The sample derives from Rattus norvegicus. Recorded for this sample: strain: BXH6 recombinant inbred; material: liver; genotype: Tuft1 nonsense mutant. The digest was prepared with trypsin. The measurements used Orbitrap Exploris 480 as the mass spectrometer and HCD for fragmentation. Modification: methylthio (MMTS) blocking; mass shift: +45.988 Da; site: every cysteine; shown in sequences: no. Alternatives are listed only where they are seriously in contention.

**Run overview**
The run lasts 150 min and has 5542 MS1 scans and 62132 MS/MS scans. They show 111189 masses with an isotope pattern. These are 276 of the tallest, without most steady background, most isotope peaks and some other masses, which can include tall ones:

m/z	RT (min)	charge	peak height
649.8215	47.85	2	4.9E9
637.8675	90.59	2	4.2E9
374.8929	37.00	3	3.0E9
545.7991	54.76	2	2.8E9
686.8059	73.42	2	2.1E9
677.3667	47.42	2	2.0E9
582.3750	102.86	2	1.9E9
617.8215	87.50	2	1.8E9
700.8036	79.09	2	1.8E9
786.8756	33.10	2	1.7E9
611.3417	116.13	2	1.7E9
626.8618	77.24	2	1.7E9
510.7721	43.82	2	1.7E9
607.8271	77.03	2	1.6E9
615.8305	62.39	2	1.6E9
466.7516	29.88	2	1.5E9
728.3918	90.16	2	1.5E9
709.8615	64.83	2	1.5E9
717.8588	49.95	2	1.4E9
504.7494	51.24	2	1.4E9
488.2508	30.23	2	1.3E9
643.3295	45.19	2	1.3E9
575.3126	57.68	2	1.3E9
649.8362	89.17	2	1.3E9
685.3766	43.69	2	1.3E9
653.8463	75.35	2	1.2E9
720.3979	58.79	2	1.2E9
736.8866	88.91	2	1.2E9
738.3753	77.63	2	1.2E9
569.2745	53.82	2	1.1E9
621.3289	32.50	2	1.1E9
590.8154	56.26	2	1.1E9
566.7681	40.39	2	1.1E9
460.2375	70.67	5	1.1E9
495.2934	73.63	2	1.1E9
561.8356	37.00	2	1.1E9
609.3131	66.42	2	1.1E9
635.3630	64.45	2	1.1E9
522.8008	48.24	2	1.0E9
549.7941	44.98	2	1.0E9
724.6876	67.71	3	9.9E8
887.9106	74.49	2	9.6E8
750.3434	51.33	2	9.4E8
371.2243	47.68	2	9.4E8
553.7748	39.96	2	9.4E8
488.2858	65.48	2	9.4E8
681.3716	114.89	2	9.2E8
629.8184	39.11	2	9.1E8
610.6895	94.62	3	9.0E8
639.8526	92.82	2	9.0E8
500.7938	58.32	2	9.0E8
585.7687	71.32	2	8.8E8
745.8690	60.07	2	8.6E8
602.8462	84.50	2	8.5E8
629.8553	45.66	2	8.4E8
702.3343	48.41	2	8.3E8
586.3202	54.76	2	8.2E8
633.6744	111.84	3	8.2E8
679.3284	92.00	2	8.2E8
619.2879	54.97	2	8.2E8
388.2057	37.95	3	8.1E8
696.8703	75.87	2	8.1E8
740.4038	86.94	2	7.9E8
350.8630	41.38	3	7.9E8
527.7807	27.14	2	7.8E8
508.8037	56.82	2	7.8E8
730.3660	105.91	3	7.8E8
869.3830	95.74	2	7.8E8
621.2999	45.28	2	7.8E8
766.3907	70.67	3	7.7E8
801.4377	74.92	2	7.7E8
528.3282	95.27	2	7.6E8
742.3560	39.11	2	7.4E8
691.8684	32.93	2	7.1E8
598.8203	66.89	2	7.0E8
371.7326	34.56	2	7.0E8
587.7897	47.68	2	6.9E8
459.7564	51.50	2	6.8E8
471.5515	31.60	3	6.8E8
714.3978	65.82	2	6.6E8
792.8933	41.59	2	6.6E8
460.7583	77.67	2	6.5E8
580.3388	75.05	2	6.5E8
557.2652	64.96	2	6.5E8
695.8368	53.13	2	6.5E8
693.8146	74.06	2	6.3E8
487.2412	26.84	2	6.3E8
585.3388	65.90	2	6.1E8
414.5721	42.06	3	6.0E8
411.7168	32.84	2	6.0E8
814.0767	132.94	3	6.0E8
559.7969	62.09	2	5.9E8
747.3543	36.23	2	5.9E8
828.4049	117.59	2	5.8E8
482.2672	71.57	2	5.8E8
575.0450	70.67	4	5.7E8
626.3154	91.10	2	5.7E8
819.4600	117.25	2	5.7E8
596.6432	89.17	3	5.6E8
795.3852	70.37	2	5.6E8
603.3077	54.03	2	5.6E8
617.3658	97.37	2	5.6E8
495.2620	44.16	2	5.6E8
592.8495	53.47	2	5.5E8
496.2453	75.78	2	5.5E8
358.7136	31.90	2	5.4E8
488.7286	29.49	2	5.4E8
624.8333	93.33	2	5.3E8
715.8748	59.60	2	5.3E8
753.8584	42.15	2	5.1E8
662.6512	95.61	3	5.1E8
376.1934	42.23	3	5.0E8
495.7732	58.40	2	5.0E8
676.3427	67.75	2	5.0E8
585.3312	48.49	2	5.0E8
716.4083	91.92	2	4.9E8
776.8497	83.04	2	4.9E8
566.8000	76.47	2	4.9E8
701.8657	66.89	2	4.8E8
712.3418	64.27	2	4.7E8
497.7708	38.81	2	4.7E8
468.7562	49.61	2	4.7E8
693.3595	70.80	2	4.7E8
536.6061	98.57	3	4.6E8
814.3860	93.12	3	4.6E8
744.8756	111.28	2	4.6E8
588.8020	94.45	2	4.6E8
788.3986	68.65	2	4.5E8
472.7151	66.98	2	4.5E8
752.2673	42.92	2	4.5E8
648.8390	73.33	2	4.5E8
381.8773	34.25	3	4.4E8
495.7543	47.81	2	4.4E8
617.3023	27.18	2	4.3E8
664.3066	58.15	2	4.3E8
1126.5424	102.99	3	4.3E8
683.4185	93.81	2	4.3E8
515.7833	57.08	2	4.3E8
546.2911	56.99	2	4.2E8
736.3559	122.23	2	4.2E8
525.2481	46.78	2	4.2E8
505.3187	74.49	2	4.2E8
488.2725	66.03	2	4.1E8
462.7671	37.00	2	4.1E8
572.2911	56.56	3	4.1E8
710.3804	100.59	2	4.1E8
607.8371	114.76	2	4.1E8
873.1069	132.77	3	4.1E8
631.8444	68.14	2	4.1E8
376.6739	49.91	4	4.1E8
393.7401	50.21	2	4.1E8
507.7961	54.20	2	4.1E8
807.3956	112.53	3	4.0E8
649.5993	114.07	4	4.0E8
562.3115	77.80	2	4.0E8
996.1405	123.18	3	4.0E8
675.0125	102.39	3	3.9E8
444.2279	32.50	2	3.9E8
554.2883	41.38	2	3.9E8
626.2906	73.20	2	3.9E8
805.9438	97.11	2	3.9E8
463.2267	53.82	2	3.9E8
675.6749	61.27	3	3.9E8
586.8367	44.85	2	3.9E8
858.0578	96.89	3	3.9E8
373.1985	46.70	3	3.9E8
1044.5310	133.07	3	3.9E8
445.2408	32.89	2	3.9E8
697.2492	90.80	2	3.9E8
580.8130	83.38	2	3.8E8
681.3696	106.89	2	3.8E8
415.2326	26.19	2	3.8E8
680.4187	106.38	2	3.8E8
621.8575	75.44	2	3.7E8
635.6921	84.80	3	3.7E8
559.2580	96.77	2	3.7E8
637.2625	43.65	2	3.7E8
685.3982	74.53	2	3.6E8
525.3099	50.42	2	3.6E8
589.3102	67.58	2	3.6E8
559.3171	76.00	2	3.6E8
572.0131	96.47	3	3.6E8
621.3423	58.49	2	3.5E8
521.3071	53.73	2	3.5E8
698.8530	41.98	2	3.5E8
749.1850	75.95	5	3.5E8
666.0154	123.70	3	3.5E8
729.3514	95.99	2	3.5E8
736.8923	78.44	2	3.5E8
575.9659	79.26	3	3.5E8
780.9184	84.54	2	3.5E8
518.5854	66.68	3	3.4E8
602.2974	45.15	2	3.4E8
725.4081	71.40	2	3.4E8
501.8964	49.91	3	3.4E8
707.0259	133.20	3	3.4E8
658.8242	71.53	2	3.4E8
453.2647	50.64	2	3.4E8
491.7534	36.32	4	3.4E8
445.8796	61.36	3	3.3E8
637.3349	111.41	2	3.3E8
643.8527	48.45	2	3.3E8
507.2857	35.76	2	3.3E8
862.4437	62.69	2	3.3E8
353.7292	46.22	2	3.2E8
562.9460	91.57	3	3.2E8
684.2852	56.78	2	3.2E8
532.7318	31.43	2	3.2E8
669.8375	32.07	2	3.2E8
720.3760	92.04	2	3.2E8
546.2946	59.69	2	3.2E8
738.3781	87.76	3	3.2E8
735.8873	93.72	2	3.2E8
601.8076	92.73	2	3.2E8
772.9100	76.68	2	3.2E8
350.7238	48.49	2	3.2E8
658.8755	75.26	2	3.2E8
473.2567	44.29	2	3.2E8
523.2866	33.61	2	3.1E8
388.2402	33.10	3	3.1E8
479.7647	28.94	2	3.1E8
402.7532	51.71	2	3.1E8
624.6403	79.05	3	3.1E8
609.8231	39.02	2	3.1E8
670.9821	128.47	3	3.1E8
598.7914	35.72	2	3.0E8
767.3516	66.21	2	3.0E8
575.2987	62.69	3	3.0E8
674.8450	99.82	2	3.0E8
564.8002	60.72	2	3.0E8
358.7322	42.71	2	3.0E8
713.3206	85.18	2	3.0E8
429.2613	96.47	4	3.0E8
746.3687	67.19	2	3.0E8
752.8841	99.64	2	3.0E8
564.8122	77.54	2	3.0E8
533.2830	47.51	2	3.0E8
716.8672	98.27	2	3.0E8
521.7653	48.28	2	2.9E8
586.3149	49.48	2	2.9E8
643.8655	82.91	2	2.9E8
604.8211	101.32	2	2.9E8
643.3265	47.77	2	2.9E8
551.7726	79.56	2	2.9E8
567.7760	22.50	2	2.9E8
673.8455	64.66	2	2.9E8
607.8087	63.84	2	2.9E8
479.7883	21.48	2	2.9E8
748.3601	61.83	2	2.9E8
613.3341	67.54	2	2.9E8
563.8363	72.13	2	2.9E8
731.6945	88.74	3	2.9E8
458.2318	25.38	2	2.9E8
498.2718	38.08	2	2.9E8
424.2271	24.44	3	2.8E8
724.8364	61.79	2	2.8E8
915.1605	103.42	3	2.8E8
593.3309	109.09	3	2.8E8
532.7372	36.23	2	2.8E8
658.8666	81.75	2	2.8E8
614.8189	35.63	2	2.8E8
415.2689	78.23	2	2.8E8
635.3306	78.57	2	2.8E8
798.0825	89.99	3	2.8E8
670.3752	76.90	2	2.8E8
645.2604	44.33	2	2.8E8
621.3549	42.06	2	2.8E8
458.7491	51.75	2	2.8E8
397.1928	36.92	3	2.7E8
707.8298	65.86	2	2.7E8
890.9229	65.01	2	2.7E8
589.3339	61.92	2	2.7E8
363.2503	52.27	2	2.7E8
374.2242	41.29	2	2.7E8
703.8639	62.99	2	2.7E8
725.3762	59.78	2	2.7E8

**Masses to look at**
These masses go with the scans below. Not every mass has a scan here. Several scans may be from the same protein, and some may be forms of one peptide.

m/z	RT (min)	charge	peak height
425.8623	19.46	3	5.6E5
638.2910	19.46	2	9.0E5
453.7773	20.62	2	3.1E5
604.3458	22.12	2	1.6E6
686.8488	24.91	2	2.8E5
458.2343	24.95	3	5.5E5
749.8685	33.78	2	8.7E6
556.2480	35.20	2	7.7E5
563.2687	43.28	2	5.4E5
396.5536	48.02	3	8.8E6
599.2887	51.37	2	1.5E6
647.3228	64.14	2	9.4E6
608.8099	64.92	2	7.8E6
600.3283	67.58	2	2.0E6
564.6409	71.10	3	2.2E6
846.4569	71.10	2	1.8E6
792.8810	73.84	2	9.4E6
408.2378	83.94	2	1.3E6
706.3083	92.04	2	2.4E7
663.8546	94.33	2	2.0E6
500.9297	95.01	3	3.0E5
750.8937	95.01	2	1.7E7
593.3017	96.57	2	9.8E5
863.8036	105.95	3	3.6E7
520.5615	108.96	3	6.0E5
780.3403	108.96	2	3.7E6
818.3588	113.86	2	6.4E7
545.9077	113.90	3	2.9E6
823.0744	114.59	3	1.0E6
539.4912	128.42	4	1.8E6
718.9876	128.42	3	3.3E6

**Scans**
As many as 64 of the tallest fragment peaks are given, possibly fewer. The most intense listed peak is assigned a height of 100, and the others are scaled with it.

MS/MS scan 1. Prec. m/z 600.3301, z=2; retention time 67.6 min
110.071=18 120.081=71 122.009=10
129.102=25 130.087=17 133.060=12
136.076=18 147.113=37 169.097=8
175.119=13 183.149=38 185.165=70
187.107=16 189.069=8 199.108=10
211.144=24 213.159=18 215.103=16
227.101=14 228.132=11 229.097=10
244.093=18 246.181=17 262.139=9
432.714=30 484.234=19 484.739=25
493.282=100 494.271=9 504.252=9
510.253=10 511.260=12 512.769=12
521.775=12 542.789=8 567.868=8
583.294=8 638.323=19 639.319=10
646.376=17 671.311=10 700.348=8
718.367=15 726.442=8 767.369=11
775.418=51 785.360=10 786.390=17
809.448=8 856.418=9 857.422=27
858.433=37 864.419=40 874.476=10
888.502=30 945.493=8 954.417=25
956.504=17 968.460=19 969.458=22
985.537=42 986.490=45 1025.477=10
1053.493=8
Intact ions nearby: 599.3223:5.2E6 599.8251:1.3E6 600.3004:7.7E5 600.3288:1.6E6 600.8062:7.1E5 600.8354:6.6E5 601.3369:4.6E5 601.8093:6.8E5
Peak identities:
147.113	y1 +K
246.181	y2 +V
646.376	y6
775.418	y7 +E
888.502	y8 +L
493.282	y9^2+ +P
215.103	b2 +VD
129.102	y1-18
130.087	y1-17
187.107	a2
Ranking:
* VDPLETEIGVK (0.99)
Source protein: Ubiquitin-protein ligase E3A (Ube3a, A0ABK0L068)

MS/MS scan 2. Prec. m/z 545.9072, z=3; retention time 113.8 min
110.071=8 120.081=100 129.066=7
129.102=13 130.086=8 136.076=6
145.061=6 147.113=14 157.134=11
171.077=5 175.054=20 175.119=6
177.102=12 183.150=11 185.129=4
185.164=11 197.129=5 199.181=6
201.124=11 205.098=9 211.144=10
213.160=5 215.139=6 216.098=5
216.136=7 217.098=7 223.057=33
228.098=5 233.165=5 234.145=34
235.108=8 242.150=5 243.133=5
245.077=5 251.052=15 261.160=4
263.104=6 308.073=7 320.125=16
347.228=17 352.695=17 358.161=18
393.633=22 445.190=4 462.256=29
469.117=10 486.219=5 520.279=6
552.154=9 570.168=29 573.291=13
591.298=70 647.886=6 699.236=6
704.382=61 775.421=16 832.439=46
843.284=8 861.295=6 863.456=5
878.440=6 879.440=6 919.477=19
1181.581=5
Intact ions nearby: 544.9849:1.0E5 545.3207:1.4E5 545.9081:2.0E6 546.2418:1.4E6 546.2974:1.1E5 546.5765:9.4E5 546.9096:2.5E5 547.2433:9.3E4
Peak identities:
147.113	y1 +K
234.145	y2 +S
347.228	y3 +I
462.256	y4 +D
591.298	y5 +E
704.382	y6 +L
352.695	y6^2+
775.421	y7 +A
832.439	y8 +G
919.477	y9 +S
251.052	b2 +TC
308.073	b3 +G
570.168	b5 +FD
861.295	b8 +FSG
129.102	y1-18
130.086	y1-17
216.136	y2-18
573.291	y5-18
552.154	b5-18
843.284	b8-18
223.057	a2
129.066	GA internal
145.061	SG internal
157.134	AL-28 internal
177.102	GF-28 internal
185.129	AL internal
201.124	IS internal
205.098	GF internal
215.139	LE-28 internal
216.098	SGA internal
217.098	FS-18 internal
235.108	FS internal
242.150	GAL internal
243.133	LE internal
245.077	ED internal
263.104	FD internal
320.125	GFD internal
358.161	LED internal
445.190	EDIS internal
469.117	CGFD internal
120.081	F immonium
Ranking:
* TCGFDFSGALEDISK (0.99)
Source protein: Aspartate aminotransferase, mitochondrial (Got2, P00507)

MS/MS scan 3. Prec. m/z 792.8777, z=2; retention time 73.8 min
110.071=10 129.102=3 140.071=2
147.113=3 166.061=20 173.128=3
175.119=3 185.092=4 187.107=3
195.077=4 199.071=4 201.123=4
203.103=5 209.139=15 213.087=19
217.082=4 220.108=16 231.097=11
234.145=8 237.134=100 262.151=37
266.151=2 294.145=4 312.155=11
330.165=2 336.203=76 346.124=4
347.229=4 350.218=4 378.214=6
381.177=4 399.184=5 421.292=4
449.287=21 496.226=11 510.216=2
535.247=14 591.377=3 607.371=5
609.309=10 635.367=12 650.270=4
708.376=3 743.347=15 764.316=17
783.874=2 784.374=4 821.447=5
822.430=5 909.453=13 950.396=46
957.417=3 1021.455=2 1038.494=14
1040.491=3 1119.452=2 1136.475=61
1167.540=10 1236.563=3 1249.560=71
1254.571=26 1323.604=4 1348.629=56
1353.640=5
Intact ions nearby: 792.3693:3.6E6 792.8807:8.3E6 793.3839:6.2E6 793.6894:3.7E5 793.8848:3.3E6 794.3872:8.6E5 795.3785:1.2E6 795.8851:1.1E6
Peak identities:
175.119	y1 +R
262.151	y2 +S
535.247	y5 +SAD
650.270	y6 +D
764.316	y7 +N
950.396	y8 +W
1136.475	y9 +W
1249.560	y10 +L
1348.629	y11 +V
743.347	y12^2+ +H
237.134	b2 +VH
336.203	b3 +V
449.287	b4 +L
635.367	b5 +W
821.447	b6 +W
1323.604	b11
1119.452	y9-17
209.139	a2
421.292	a4
607.371	a5
783.874	precursor-18^2+
784.374	precursor-17^2+
350.218	HVL internal
110.071	H immonium
Ranking:
* VHVLWWNDSADSR (0.90)
Source protein: Nipsnap homolog 3A (C. elegans) (Nipsnap3b, A0A8I6G695)

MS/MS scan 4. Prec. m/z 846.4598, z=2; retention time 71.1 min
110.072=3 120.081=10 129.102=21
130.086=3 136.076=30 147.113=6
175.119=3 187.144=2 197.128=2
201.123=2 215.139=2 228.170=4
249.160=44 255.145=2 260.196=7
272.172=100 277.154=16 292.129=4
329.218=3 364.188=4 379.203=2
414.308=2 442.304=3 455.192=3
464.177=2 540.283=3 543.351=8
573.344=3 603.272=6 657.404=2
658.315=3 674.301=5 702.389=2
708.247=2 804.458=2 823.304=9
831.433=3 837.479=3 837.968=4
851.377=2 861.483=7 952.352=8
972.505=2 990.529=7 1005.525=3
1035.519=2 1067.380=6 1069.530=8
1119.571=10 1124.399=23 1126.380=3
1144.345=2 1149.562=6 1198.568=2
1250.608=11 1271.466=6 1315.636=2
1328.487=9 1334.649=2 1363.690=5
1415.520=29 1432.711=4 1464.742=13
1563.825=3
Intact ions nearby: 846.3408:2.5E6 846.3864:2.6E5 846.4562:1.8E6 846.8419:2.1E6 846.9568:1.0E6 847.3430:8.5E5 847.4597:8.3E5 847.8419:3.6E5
Peak identities:
147.113	y1 +K
260.196	y2 +I
543.351	y5 +PSV
804.458	y7 +FN
861.483	y8 +G
990.529	y9 +E
1119.571	y10 +E
1250.608	y11 +M
1363.690	y12 +L
1464.742	y13 +T
1563.825	y14 +V
228.170	b2 +KV
329.218	b3 +T
442.304	b4 +L
573.344	b5 +M
702.389	b6 +E
831.433	b7 +E
1035.519	b9 +GF
1149.562	b10 +N
1432.711	b13 +PSV
129.102	y1-18
130.086	y1-17
972.505	y9-18
1315.636	b12-18
658.315	b12-18^2+
414.308	a4
120.081	F immonium
Ranking:
* KVTLMEEGFNPSVIK (0.99)
Source protein: Long-chain fatty acid transport protein 2 (Slc27a2, P97524)

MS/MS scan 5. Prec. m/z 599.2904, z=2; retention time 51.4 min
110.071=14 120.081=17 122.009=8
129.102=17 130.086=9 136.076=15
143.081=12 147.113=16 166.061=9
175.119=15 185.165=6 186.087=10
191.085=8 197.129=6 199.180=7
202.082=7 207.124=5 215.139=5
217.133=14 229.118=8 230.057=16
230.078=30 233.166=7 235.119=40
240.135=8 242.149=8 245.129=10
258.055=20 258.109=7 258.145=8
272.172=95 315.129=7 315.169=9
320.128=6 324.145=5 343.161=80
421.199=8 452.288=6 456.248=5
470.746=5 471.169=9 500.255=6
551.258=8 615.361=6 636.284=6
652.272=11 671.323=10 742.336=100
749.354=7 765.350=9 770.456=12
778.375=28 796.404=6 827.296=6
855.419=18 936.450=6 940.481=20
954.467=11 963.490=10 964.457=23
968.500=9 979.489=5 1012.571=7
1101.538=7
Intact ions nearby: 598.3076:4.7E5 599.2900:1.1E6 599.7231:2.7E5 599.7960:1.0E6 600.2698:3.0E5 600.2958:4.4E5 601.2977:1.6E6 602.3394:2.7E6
Peak identities:
175.119	y1 +R
272.172	y2 +P
742.336	y6
855.419	y7 +L
968.500	y8 +L
230.078	b2 +ND
343.161	b3 +L
456.248	b4 +L
202.082	a2
315.169	a3
471.169	PEED internal
Ranking:
* NDLLPEEDPR (0.98)
Source protein: Metalloendopeptidase OMA1, mitochondrial (Oma1, D3ZS74)

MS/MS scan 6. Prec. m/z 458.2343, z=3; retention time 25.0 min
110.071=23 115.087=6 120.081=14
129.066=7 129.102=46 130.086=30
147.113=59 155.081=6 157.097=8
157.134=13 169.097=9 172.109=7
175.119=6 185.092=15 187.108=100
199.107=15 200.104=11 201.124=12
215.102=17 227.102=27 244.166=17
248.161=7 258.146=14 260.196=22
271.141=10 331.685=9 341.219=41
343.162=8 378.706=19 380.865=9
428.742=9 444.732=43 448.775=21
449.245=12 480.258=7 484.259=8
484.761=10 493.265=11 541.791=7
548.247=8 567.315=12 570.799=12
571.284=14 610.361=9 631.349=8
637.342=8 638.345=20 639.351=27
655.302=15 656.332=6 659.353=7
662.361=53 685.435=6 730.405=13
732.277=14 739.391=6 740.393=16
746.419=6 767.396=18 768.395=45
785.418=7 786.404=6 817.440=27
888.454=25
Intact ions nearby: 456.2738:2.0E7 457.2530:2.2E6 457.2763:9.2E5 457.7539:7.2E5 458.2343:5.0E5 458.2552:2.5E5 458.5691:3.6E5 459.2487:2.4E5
Peak identities:
147.113	y1 +K
244.166	y2 +P
341.219	y3 +P
662.361	y6 +PSH
331.685	y6^2+
888.454	y8 +PE
444.732	y8^2+
215.102	b2 +DV
343.162	b3 +Q
129.102	y1-18
130.086	y1-17
570.799	y11-18^2+
571.284	y11-17^2+
187.108	a2
157.097	PS-28 internal
169.097	AP internal
172.109	QA-28 internal
185.092	PS internal
199.107	PE-28 internal
200.104	QA internal
227.102	PE internal
271.141	QAA internal
548.247	PEPSH internal
110.071	H immonium
Ranking:
* DVQAAPEPSHPPK (0.99)
Source protein: Acyl-CoA-binding domain-containing protein 4 (Acbd4, Q6DGF9)

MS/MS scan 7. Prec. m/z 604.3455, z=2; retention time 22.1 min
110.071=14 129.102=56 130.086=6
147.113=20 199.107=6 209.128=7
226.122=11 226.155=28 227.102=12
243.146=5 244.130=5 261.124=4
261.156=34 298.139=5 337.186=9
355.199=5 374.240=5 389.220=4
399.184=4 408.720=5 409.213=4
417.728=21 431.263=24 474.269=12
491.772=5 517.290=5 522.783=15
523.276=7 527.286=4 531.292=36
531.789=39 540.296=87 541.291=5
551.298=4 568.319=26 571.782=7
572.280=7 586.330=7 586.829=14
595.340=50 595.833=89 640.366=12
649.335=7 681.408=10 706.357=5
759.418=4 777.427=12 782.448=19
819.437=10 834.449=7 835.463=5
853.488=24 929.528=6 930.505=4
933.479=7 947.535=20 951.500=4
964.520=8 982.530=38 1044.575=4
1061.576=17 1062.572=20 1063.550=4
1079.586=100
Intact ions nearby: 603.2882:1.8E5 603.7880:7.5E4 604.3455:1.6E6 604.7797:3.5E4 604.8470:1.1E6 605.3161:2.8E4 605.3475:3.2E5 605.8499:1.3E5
Peak identities:
147.113	y1 +K
261.156	y2 +N
374.240	y3 +L
431.263	y4 +G
568.319	y5 +H
681.408	y6 +L
782.448	y7 +T
853.488	y8 +A
982.530	y9 +E
491.772	y9^2+
1079.586	y10 +P
540.296	y10^2+
226.155	b2 +KP
355.199	b3 +E
527.286	b5 +AT
640.366	b6 +L
777.427	b7 +H
389.220	b7^2+
834.449	b8 +G
417.728	b8^2+
947.535	b9 +L
474.269	b9^2+
1061.576	b10 +N
531.292	b10^2+
129.102	y1-18
130.086	y1-17
243.146	y2-18
244.130	y2-17
551.298	y5-17
964.520	y9-18
1062.572	y10-17
531.789	y10-17^2+
209.128	b2-17
337.186	b3-18
409.213	b4-17
759.418	b7-18
408.720	b8-18^2+
929.528	b9-18
930.505	b9-17
522.783	b10-17^2+
595.340	precursor-18^2+
595.833	precursor-17^2+
199.107	PE-28 internal
227.102	PE internal
298.139	PEA internal
649.335	PEATLH internal
110.071	H immonium
Ranking:
* KPEATLHGLNK (0.99)
Source protein: ATP-binding cassette sub-family C member 2 (Abcc2, Q63120)

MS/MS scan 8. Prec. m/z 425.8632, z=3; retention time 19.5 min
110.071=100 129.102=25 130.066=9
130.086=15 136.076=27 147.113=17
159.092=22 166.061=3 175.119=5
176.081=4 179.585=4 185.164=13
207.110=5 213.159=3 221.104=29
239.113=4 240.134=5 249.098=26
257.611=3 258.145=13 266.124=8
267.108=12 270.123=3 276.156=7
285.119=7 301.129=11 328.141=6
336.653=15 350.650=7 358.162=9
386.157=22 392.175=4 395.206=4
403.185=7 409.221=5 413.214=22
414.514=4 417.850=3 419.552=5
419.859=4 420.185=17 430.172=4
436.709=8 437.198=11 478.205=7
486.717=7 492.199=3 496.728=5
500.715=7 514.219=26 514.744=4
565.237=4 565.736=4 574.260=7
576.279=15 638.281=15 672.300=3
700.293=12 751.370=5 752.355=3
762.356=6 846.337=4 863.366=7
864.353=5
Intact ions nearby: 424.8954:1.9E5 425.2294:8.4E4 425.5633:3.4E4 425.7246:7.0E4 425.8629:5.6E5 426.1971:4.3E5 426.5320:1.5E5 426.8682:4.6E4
Peak identities:
147.113	y1 +K
276.156	y2 +E
413.214	y3 +H
207.110	y3^2+
576.279	y4 +Y
762.356	y5 +W
249.098	b2 +(-17.03)-QH
386.157	b3 +H
514.219	b4 +Q
257.611	b4^2+
700.293	b5 +W
350.650	b5^2+
863.366	b6 +Y
500.715	b7^2+ +H
565.237	b8^2+ +E
129.102	y1-18
130.086	y1-17
258.145	y2-18
130.066	y2-17^2+
395.206	y3-18
436.709	y6-18^2+
437.198	y6-17^2+
574.260	y8-17^2+
846.337	b6-17
492.199	b7-17^2+
221.104	a2
358.162	a3
672.300	a5
419.859	precursor-18^3+
420.185	precursor-17^3+
638.281	precursor^2+
239.113	HE-28 internal
266.124	HQ internal
267.108	HE internal
301.129	YH internal
403.185	HHQ internal
430.172	YHE internal
478.205	QWY internal
110.071	H immonium
136.076	Y immonium
159.092	W immonium
565.736	b8^2+ isotope
Ranking:
* (-17.03)-QHHQWYHEK (0.99)
Source protein: 3-oxo-5-alpha-steroid 4-dehydrogenase 1 (Srd5a1, P24008)

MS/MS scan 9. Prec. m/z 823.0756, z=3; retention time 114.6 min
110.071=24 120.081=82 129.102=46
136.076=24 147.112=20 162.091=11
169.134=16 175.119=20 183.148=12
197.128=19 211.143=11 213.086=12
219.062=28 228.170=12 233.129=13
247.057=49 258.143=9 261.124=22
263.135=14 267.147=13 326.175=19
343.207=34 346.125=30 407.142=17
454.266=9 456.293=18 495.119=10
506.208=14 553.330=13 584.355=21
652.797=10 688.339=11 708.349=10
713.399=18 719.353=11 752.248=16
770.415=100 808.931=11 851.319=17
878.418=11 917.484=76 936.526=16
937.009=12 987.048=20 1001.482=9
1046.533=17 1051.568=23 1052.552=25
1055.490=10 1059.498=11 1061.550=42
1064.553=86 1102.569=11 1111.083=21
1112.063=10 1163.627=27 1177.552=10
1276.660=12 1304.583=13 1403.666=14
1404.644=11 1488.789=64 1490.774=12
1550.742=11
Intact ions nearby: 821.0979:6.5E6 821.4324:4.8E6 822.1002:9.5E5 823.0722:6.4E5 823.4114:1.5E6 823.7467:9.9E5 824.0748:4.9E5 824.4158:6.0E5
Peak identities:
175.119	y1 +R
343.207	y3 +PA
456.293	y4 +L
584.355	y5 +Q
713.399	y6 +E
770.415	y7 +G
917.484	y8 +F
1064.553	y9 +F
1163.627	y10 +V
1488.789	y13 +PDI
808.931	y14^2+ +K
936.526	y17^2+ +GVV
987.048	y18^2+ +T
1061.550	y19^2+ +C
1111.083	y20^2+ +V
247.057	b2 +CP
346.125	b3 +V
495.119	b4 +C
752.248	b7 +TGV
851.319	b8 +V
1304.583	b12
652.797	b12^2+
1403.666	b13 +V
1550.742	b14 +F
1046.533	y9-18
1052.552	y19-18^2+
1102.569	y20-17^2+
219.062	a2
169.134	PV-28 internal
183.148	LP-28 internal
197.128	PV internal
211.143	LP internal
213.086	PD internal
228.170	VK internal
258.143	TGV internal
407.142	VCTG internal
454.266	KPDI internal
120.081	F immonium
Ranking:
* CPVCTGVVKPDIVFFGEQLPAR (0.99)
Source protein: Sirtuin 3 (Sirt3, A0A8I5XWT5)

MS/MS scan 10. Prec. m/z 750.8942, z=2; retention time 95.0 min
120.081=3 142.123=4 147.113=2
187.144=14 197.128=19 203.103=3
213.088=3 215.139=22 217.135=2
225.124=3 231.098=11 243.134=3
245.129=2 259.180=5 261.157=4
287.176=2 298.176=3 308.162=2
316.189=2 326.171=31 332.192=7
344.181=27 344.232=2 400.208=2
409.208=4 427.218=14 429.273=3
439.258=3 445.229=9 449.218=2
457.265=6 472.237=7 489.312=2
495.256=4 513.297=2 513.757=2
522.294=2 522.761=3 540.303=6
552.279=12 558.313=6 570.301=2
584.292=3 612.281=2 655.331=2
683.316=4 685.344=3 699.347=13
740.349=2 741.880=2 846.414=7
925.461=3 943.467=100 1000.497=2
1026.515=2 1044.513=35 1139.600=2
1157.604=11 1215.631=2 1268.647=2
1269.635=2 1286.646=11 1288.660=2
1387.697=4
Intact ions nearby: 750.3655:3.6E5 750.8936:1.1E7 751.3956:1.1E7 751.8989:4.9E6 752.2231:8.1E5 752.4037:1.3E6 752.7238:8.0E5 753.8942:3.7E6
Peak identities:
147.113	y1 +K
261.157	y3 +GG
332.192	y4 +A
495.256	y5 +Y
552.279	y6 +G
699.347	y7 +F
846.414	y8 +F
943.467	y9 +P
472.237	y9^2+
1044.513	y10 +T
522.761	y10^2+
1157.604	y11 +L
1286.646	y12 +E
1387.697	y13 +T
215.139	b2 +IT
344.181	b3 +E
457.265	b4 +L
558.313	b5 +T
1026.515	y10-18
513.757	y10-18^2+
1139.600	y11-18
570.301	y11-18^2+
685.344	y13-18^2+
197.128	b2-18
326.171	b3-18
439.258	b4-18
540.303	b5-18
187.144	a2
316.189	a3
429.273	a4
741.880	precursor-18^2+
203.103	TE-28 internal
213.088	TE-18 internal
217.135	PF-28 internal
225.124	EL-18 internal
231.098	TE internal
243.134	EL internal
245.129	PF internal
445.229	TELT internal
449.218	PFFG internal
612.281	PFFGY internal
683.316	PFFGYA internal
120.081	F immonium
Ranking:
* ITELTPFFGYAGGK (0.99)
Source protein: Long-chain fatty acid transport protein 2 (Slc27a2, P97524)

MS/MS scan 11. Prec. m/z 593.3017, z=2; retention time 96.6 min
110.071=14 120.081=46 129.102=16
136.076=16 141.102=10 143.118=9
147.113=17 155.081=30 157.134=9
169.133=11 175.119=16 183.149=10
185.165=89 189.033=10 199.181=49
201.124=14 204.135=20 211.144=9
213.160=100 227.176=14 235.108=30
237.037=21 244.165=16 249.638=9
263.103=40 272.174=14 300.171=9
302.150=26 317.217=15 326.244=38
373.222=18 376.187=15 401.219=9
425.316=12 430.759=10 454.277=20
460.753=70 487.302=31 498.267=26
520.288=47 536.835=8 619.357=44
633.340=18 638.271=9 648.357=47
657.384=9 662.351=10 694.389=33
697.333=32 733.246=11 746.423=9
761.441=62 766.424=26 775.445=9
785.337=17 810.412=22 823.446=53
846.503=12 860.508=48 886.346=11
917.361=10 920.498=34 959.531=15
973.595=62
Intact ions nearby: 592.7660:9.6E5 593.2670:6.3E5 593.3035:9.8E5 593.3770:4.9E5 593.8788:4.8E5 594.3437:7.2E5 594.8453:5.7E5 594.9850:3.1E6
Peak identities:
147.113	y1 +K
697.333	y6
810.412	y7 +L
263.103	b2 +DF
376.187	b3 +L
129.102	y1-18
746.423	y7-64
235.108	a2
120.081	F immonium
Ranking:
* DFLLGAFQM(+15.99)K (0.90)
Source protein: Bifunctional epoxide hydrolase 2 (Ephx2, P80299)
Probable co-eluting peptide: DCPGFVFTPR (2+, m/z 592.77): y1 175.119, y2 272.174, y3 373.222, y4 520.288, y5 619.357, y6 766.424, y7 823.446, y8 920.498

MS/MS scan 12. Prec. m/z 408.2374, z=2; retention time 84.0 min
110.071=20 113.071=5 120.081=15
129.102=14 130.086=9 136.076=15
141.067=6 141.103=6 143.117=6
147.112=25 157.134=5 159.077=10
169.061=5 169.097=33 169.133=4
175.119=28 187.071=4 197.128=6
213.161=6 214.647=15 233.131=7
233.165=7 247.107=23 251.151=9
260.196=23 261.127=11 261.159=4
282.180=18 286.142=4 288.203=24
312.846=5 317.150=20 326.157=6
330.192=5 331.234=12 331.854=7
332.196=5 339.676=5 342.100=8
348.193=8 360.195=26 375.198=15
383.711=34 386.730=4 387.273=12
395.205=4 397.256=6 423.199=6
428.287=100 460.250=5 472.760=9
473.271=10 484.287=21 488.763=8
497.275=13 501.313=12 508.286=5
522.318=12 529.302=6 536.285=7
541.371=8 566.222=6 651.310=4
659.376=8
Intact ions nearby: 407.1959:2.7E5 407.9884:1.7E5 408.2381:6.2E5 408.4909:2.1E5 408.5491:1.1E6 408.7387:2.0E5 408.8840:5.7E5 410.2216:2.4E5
Peak identities:
147.112	y1 +K
260.196	y2 +I
331.234	y3 +A
428.287	y4 +P
214.647	y4^2+
541.371	y5 +L
129.102	y1-18
130.086	y1-17
247.107	a2
360.195	a3
282.180	LPA internal
136.076	Y immonium
Ranking:
* (-17.03)-QYLPAIK (0.99)
Source protein: Fibrinogen alpha chain (Fga, P06399)

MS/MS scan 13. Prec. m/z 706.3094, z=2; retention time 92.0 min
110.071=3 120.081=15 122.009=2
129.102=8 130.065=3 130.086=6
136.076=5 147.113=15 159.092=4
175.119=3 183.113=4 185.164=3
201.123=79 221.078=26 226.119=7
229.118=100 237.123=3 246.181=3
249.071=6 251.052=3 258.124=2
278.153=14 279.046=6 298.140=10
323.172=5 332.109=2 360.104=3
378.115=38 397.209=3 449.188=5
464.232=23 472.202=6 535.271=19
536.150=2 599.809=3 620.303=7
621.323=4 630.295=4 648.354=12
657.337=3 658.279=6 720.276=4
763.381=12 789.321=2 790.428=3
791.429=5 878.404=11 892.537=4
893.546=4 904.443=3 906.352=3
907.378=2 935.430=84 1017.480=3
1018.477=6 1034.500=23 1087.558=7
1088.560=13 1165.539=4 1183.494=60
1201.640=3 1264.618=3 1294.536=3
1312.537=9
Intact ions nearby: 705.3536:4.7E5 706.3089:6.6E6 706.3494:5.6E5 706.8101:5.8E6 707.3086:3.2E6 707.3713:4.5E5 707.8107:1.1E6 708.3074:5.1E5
Peak identities:
147.113	y1 +K
278.153	y2 +M
464.232	y3 +W
535.271	y4 +A
648.354	y5 +I
763.381	y6 +D
878.404	y7 +D
935.430	y8 +G
1034.500	y9 +V
1183.494	y10 +C
1312.537	y11 +E
229.118	b2 +VE
378.115	b3 +C
129.102	y1-18
130.086	y1-17
1017.480	y9-17
1294.536	y11-18
360.104	b3-18
201.123	a2
221.078	CV-28 internal
249.071	CV internal
251.052	EC-28 internal
258.124	AW internal
279.046	EC internal
159.092	W immonium
Ranking:
* VECVGDDIAWMK (0.99)
Source protein: Phosphoenolpyruvate carboxykinase, cytosolic [GTP] (Pck1, P07379)

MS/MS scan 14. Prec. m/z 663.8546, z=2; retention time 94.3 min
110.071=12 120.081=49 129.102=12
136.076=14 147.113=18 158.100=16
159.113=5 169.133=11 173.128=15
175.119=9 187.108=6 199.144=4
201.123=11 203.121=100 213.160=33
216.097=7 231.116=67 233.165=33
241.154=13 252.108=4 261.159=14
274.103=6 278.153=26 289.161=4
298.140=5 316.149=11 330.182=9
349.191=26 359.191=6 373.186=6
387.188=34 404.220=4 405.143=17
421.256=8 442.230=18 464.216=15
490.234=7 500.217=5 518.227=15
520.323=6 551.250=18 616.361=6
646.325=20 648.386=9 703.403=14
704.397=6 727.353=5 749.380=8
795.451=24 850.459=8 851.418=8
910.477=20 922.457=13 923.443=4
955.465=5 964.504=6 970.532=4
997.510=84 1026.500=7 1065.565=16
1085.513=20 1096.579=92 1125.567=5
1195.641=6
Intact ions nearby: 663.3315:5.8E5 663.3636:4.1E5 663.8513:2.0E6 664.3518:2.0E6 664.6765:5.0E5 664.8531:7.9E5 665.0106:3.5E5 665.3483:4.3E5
Peak identities:
175.119	y1 +R
421.256	y3 +FV
520.323	y4 +V
648.386	y5 +Q
795.451	y6 +F
910.477	y7 +D
997.510	y8 +S
1096.579	y9 +V
1195.641	y10 +V
231.116	b2 +MV
330.182	b3 +V
203.121	a2
159.113	VS-28 internal
187.108	VS internal
199.144	VV internal
120.081	F immonium
Ranking:
* MVVSDFQVFVR (0.90)
Source protein: Monoglyceride lipase (Mgll, Q8R431)

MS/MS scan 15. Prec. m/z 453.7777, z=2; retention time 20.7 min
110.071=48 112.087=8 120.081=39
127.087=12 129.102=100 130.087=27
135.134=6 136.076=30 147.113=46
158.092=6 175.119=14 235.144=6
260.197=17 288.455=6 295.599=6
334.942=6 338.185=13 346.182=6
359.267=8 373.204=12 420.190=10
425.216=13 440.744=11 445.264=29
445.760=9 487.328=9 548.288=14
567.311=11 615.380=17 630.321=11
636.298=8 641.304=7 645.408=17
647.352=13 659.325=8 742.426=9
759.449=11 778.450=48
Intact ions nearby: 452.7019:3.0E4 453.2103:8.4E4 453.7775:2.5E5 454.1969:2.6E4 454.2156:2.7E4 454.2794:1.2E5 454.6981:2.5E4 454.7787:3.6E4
Peak identities:
147.113	y1 +K
260.197	y2 +L
359.267	y3 +V
487.328	y4 +Q
615.380	y5 +Q
778.450	y6 +Y
548.288	b4
647.352	b5 +V
129.102	y1-18
130.087	y1-17
630.321	b5-17
742.426	b6-18
445.264	precursor-17^2+
420.190	YQQ internal
136.076	Y immonium
Ranking:
* KYQQVLK (0.99)
Source protein: ATP-binding cassette sub-family C member 2 (Abcc2, Q63120)

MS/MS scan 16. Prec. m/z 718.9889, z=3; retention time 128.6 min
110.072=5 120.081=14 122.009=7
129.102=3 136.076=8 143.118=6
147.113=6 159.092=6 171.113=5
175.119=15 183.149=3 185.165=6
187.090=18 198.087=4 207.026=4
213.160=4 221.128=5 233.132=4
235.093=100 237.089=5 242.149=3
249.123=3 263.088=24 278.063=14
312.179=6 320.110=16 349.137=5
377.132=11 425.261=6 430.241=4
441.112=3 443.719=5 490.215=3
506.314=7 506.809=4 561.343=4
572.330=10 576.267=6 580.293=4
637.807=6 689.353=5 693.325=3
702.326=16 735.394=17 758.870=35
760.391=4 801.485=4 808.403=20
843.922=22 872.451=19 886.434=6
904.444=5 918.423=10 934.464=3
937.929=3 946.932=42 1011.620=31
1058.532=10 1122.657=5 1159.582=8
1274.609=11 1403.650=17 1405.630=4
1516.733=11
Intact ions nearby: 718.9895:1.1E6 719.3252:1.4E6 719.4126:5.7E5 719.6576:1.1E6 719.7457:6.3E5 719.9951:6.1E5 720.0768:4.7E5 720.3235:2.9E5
Peak identities:
175.119	y1 +R
312.179	y2 +H
425.261	y3 +L
572.330	y4 +F
735.394	y5 +Y
872.451	y6 +H
1058.532	y7 +W
1159.582	y8 +T
580.293	y8^2+
1274.609	y9 +D
637.807	y9^2+
1403.650	y10 +E
702.326	y10^2+
1516.733	y11 +I
758.870	y11^2+
808.403	y12^2+ +V
843.922	y13^2+ +A
918.423	y14^2+ +C
946.932	y15^2+ +G
263.088	b2 +CL
320.110	b3 +G
693.325	y10-18^2+
937.929	y15-18^2+
122.009	a1
235.093	a2
143.118	LG-28 internal
171.113	LG internal
185.165	VI-28 internal
207.026	GC internal
213.160	VI internal
278.063	GCA internal
377.132	GCAV internal
110.072	H immonium
120.081	F immonium
136.076	Y immonium
159.092	W immonium
Ranking:
* CLGCAVIEDTWHYFLHR (0.99)
Source protein: Methylsterol monooxygenase 1 (Msmo1, O35532)

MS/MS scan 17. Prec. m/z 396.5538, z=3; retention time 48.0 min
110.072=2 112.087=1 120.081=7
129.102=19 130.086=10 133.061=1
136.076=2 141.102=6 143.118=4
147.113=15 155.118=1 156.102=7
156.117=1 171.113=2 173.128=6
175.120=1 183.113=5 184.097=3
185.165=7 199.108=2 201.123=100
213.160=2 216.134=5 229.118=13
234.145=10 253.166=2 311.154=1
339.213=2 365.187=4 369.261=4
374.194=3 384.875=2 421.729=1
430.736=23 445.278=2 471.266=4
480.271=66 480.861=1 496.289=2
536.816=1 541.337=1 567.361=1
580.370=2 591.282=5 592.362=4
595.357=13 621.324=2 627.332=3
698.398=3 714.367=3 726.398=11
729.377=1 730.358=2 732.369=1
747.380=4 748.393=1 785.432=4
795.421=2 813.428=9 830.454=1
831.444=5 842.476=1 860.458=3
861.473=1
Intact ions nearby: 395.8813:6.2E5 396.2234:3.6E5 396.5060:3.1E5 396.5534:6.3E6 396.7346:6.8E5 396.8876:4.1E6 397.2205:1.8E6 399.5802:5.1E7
Peak identities:
147.113	y1 +K
234.145	y2 +S
365.187	y3 +M
591.282	y5 +PE
747.380	y6 +R
374.194	y6^2+
860.458	y7 +L
430.736	y7^2+
480.271	y8^2+ +V
536.816	y9^2+ +I
229.118	b2 +DI
129.102	y1-18
130.086	y1-17
216.134	y2-18
729.377	y6-18
730.358	y6-17
421.729	y7-18^2+
471.266	y8-18^2+
201.123	a2
185.165	IV-28 internal
213.160	IV internal
369.261	VLR internal
496.289	LRPE internal
112.087	R-17 immonium
Ranking:
* DIVLRPEMSK (0.99)
Source protein: Bifunctional epoxide hydrolase 2 (Ephx2, P80299)

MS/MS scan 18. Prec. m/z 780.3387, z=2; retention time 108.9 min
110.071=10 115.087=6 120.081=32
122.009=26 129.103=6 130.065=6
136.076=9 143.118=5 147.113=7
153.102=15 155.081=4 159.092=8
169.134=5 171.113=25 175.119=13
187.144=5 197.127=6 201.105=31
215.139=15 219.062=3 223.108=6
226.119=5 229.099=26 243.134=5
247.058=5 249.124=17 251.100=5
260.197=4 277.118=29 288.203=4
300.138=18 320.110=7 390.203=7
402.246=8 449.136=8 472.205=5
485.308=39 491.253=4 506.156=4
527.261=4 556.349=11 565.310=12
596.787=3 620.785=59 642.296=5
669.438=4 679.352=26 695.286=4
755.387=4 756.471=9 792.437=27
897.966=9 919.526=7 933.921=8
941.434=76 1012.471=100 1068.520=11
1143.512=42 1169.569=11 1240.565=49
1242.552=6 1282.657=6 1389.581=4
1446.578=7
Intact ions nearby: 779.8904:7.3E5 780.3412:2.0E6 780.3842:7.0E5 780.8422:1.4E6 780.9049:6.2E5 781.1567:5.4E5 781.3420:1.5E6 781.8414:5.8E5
Peak identities:
175.119	y1 +R
288.203	y2 +I
402.246	y3 +N
565.310	y4 +Y
679.352	y5 +N
792.437	y6 +L
941.434	y7 +C
1012.471	y8 +A
1143.512	y9 +M
1240.565	y10 +P
620.785	y10^2+
695.286	y11^2+ +C
1446.578	y12 +G
171.113	b2 +LG
320.110	b3 +C
153.102	b2-18
143.118	a2
201.105	PM-28 internal
219.062	CP-28 internal
229.099	PM internal
247.058	CP internal
300.138	PMA internal
449.136	CPMA internal
136.076	Y immonium
Ranking:
* LGCPMACLNYNIR (0.99)
Source protein: Long-chain fatty acid transport protein 2 (Slc27a2, P97524)
Probable co-eluting peptide: FELTCYSLAPQIK (2+, m/z 779.89): y1 147.113, y2 260.197, b2 277.118, b3 390.203, y4 485.308, b4 491.253, y5 556.349, y8 919.526, y9 1068.520, y10 1169.569, y11 1282.657

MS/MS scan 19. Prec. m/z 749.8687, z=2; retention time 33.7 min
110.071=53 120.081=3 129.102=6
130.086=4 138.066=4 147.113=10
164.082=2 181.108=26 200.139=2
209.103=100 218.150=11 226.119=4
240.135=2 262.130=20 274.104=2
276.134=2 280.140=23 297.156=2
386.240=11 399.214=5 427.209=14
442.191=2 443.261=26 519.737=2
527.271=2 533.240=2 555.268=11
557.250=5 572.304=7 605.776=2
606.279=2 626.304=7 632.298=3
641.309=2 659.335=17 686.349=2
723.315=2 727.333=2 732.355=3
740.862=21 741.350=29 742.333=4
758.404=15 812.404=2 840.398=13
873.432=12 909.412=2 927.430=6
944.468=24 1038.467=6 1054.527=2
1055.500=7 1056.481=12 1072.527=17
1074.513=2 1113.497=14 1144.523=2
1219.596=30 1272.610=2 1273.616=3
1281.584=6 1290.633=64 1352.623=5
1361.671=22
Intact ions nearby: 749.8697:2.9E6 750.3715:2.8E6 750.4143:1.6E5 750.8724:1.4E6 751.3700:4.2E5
Peak identities:
147.113	y1 +K
218.150	y2 +A
386.240	y4 +PA
443.261	y5 +G
572.304	y6 +E
659.335	y7 +S
758.404	y8 +V
873.432	y9 +D
944.468	y10 +A
1072.527	y11 +Q
1219.596	y12 +F
1290.633	y13 +A
1361.671	y14 +A
209.103	b2 +HA
280.140	b3 +A
427.209	b4 +F
555.268	b5 +Q
626.304	b6 +A
840.398	b8 +DV
927.430	b9 +S
1056.481	b10 +E
1113.497	b11 +G
557.250	b11^2+
605.776	b12^2+ +P
1281.584	b13 +A
1352.623	b14 +A
129.102	y1-18
130.086	y1-17
200.139	y2-18
1055.500	y11-17
1273.616	y13-17
262.130	b3-18
723.315	b7-18
1038.467	b10-18
519.737	b10-18^2+
632.298	b13-18^2+
181.108	a2
399.214	a4
527.271	a5
812.404	a8
740.862	precursor-18^2+
741.350	precursor-17^2+
226.119	GPA internal
240.135	PAA internal
274.104	SEG internal
276.134	FQ internal
297.156	GPAA internal
110.071	H immonium
120.081	F immonium
606.279	b12^2+ isotope
Ranking:
* HAAFQADVSEGPAAK (0.99)
Source protein: (3R)-3-hydroxyacyl-CoA dehydrogenase (Hsd17b8, Q6MGB5)

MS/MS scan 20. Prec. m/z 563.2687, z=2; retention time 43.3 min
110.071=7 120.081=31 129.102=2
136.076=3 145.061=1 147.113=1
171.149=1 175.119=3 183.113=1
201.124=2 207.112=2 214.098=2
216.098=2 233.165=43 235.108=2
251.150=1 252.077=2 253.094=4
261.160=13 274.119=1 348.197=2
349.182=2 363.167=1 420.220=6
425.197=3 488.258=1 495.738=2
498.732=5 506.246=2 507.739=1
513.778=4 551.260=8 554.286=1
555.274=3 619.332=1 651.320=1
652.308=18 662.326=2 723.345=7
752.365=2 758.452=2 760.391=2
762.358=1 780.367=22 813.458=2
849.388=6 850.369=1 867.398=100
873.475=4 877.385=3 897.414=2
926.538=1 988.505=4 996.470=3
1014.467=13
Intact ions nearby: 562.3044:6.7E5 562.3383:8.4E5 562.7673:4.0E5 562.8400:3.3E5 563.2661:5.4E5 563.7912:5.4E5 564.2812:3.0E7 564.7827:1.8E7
Peak identities:
147.113	y1 +K
506.246	y4 +TEE
619.332	y5 +L
897.414	y7 +DY
996.470	y8 +V
850.369	b7
129.102	y1-18
201.124	a2
136.076	Y immonium
Ranking:
* EVDYLTEEK (0.90)
Source protein: Ubiquitin-protein ligase E3A (Ube3a, A0ABK0L068)

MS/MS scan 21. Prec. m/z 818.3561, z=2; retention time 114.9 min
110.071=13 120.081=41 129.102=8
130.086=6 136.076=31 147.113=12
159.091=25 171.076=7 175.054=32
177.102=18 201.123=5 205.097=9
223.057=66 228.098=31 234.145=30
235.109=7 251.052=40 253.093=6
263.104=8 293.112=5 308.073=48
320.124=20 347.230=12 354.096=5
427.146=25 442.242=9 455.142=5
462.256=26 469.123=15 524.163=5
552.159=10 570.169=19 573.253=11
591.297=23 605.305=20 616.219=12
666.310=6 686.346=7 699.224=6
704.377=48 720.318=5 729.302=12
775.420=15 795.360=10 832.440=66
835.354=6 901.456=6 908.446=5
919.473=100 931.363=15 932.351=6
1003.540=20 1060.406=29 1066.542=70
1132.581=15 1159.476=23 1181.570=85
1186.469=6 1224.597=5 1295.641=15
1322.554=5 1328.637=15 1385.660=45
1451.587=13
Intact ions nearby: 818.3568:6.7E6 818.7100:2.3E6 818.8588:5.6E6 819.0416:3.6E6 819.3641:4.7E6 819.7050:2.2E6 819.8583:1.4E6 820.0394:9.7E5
The same neutral mass as scan 2, at another charge. The peaks in common include that scan's y2, y3, y4, y5, y6, y7, y8 and y9.
Peak identities:
147.113	y1 +K
234.145	y2 +S
347.230	y3 +I
462.256	y4 +D
591.297	y5 +E
704.377	y6 +L
775.420	y7 +A
832.440	y8 +G
919.473	y9 +S
1066.542	y10 +F
1181.570	y11 +D
1328.637	y12 +F
1385.660	y13 +G
251.052	b2 +TC
308.073	b3 +G
455.142	b4 +F
570.169	b5 +D
129.102	y1-18
130.086	y1-17
901.456	y9-18
552.159	b5-18
699.224	b6-18
223.057	a2
427.146	a4
177.102	GF-28 internal
201.123	IS internal
205.097	GF internal
235.109	FS internal
263.104	FD internal
320.124	GFD internal
354.096	CGF internal
469.123	CGFD internal
120.081	F immonium
Ranking:
* TCGFDFSGALEDISK (0.99)
Source protein: Aspartate aminotransferase, mitochondrial (Got2, P00507)

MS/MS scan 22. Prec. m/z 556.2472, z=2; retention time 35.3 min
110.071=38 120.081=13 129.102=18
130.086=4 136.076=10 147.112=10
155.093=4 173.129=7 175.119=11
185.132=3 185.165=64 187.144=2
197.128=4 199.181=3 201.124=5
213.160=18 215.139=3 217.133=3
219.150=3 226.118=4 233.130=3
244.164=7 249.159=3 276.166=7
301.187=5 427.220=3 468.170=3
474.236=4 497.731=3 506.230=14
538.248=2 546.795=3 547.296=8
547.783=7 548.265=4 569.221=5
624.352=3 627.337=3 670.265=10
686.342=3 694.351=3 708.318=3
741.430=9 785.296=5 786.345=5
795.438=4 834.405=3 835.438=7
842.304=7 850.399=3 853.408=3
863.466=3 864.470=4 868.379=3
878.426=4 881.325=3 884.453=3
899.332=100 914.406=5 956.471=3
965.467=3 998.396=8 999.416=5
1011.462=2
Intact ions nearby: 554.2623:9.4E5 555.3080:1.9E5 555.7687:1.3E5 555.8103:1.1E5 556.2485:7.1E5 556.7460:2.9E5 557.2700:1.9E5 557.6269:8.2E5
Peak identities:
175.119	y1 +R
468.170	y4 +CSG
569.221	y5 +T
670.265	y6 +T
785.296	y7 +D
842.304	y8 +G
899.332	y9 +G
998.396	y10 +V
213.160	b2 +LV
881.325	y9-18
185.165	a2
Ranking:
* LVGGDTTCSGR (0.99)
Source protein: Cd5 molecule-like (Cd5l, A6J603)

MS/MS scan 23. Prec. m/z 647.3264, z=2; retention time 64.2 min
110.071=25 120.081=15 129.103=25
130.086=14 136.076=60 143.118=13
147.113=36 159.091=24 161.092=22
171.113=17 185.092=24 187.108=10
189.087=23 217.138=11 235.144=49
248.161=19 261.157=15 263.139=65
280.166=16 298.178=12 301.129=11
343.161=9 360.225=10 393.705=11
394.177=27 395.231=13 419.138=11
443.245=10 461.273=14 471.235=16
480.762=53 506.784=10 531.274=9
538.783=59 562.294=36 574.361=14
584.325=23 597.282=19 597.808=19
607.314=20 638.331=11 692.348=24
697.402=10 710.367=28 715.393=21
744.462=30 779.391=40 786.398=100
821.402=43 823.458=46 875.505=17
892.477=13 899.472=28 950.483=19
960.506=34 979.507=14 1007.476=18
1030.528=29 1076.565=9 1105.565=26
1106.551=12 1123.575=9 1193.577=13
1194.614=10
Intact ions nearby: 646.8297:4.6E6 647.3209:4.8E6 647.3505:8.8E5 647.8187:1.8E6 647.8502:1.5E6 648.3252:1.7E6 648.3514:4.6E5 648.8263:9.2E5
Peak identities:
147.113	y1 +K
261.157	y2 +N
360.225	y3 +V
461.273	y4 +T
574.361	y5 +L
744.462	y7 +GL
875.505	y8 +M
1105.565	y10 +DD
189.087	b2 +TS
419.138	b4 +DD
129.103	y1-18
130.086	y1-17
161.092	a2
Ranking:
* TSDDMGLLTVNK (0.99)
Source protein: Bifunctional epoxide hydrolase 2 (Ephx2, P80299)

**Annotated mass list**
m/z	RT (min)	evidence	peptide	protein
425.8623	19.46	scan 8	(-17.03)-QHHQWYHEK	Srd5a1
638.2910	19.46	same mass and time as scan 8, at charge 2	(-17.03)-QHHQWYHEK	Srd5a1
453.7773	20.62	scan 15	KYQQVLK	Abcc2
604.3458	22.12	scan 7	KPEATLHGLNK	Abcc2
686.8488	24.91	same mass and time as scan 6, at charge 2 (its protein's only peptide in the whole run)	DVQAAPEPSHPPK	Acbd4 (rests on one peptide)
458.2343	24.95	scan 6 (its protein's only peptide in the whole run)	DVQAAPEPSHPPK	Acbd4 (rests on one peptide)
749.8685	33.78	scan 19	HAAFQADVSEGPAAK	Hsd17b8
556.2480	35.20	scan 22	LVGGDTTCSGR	Cd5l
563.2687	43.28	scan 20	EVDYLTEEK	Ube3a
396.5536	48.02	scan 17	DIVLRPEMSK	Ephx2
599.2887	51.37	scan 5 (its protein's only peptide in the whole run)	NDLLPEEDPR	Oma1 (rests on one peptide)
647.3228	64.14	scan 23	TSDDMGLLTVNK	Ephx2
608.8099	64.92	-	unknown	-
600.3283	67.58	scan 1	VDPLETEIGVK	Ube3a
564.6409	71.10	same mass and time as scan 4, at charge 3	KVTLMEEGFNPSVIK	Slc27a2
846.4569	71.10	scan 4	KVTLMEEGFNPSVIK	Slc27a2
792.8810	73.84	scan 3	VHVLWWNDSADSR	Nipsnap3b
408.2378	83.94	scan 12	(-17.03)-QYLPAIK	Fga
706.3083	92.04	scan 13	VECVGDDIAWMK	Pck1
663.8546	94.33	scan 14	MVVSDFQVFVR	Mgll
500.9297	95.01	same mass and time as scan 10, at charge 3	ITELTPFFGYAGGK	Slc27a2
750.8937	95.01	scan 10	ITELTPFFGYAGGK	Slc27a2
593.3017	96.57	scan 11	DFLLGAFQM(+15.99)K	Ephx2
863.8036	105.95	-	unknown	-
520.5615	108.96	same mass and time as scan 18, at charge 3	LGCPMACLNYNIR	Slc27a2
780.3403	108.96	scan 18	LGCPMACLNYNIR	Slc27a2
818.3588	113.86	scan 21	TCGFDFSGALEDISK	Got2
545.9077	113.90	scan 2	TCGFDFSGALEDISK	Got2
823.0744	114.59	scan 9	CPVCTGVVKPDIVFFGEQLPAR	Sirt3
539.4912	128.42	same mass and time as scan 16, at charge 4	CLGCAVIEDTWHYFLHR	Msmo1
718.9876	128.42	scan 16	CLGCAVIEDTWHYFLHR	Msmo1

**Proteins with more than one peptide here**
- Scans 1 and 20: 2 peptides of Ubiquitin-protein ligase E3A (Ube3a, A0ABK0L068). These scans cover residues 117-125 and 418-428 of its 868 residues.
- Scans 4, 10 and 18: 3 peptides of Long-chain fatty acid transport protein 2 (Slc27a2, P97524). These scans cover residues 127-139, 429-442 and 575-589 of its 620 residues.
- Scans 7 and 15: 2 peptides of ATP-binding cassette sub-family C member 2 (Abcc2, Q63120). These scans cover residues 266-276 and 725-731 of its 1541 residues.
- Scans 11, 17 and 23: 3 peptides of Bifunctional epoxide hydrolase 2 (Ephx2, P80299). These scans cover residues 35-44, 409-420 and 495-504 of its 554 residues.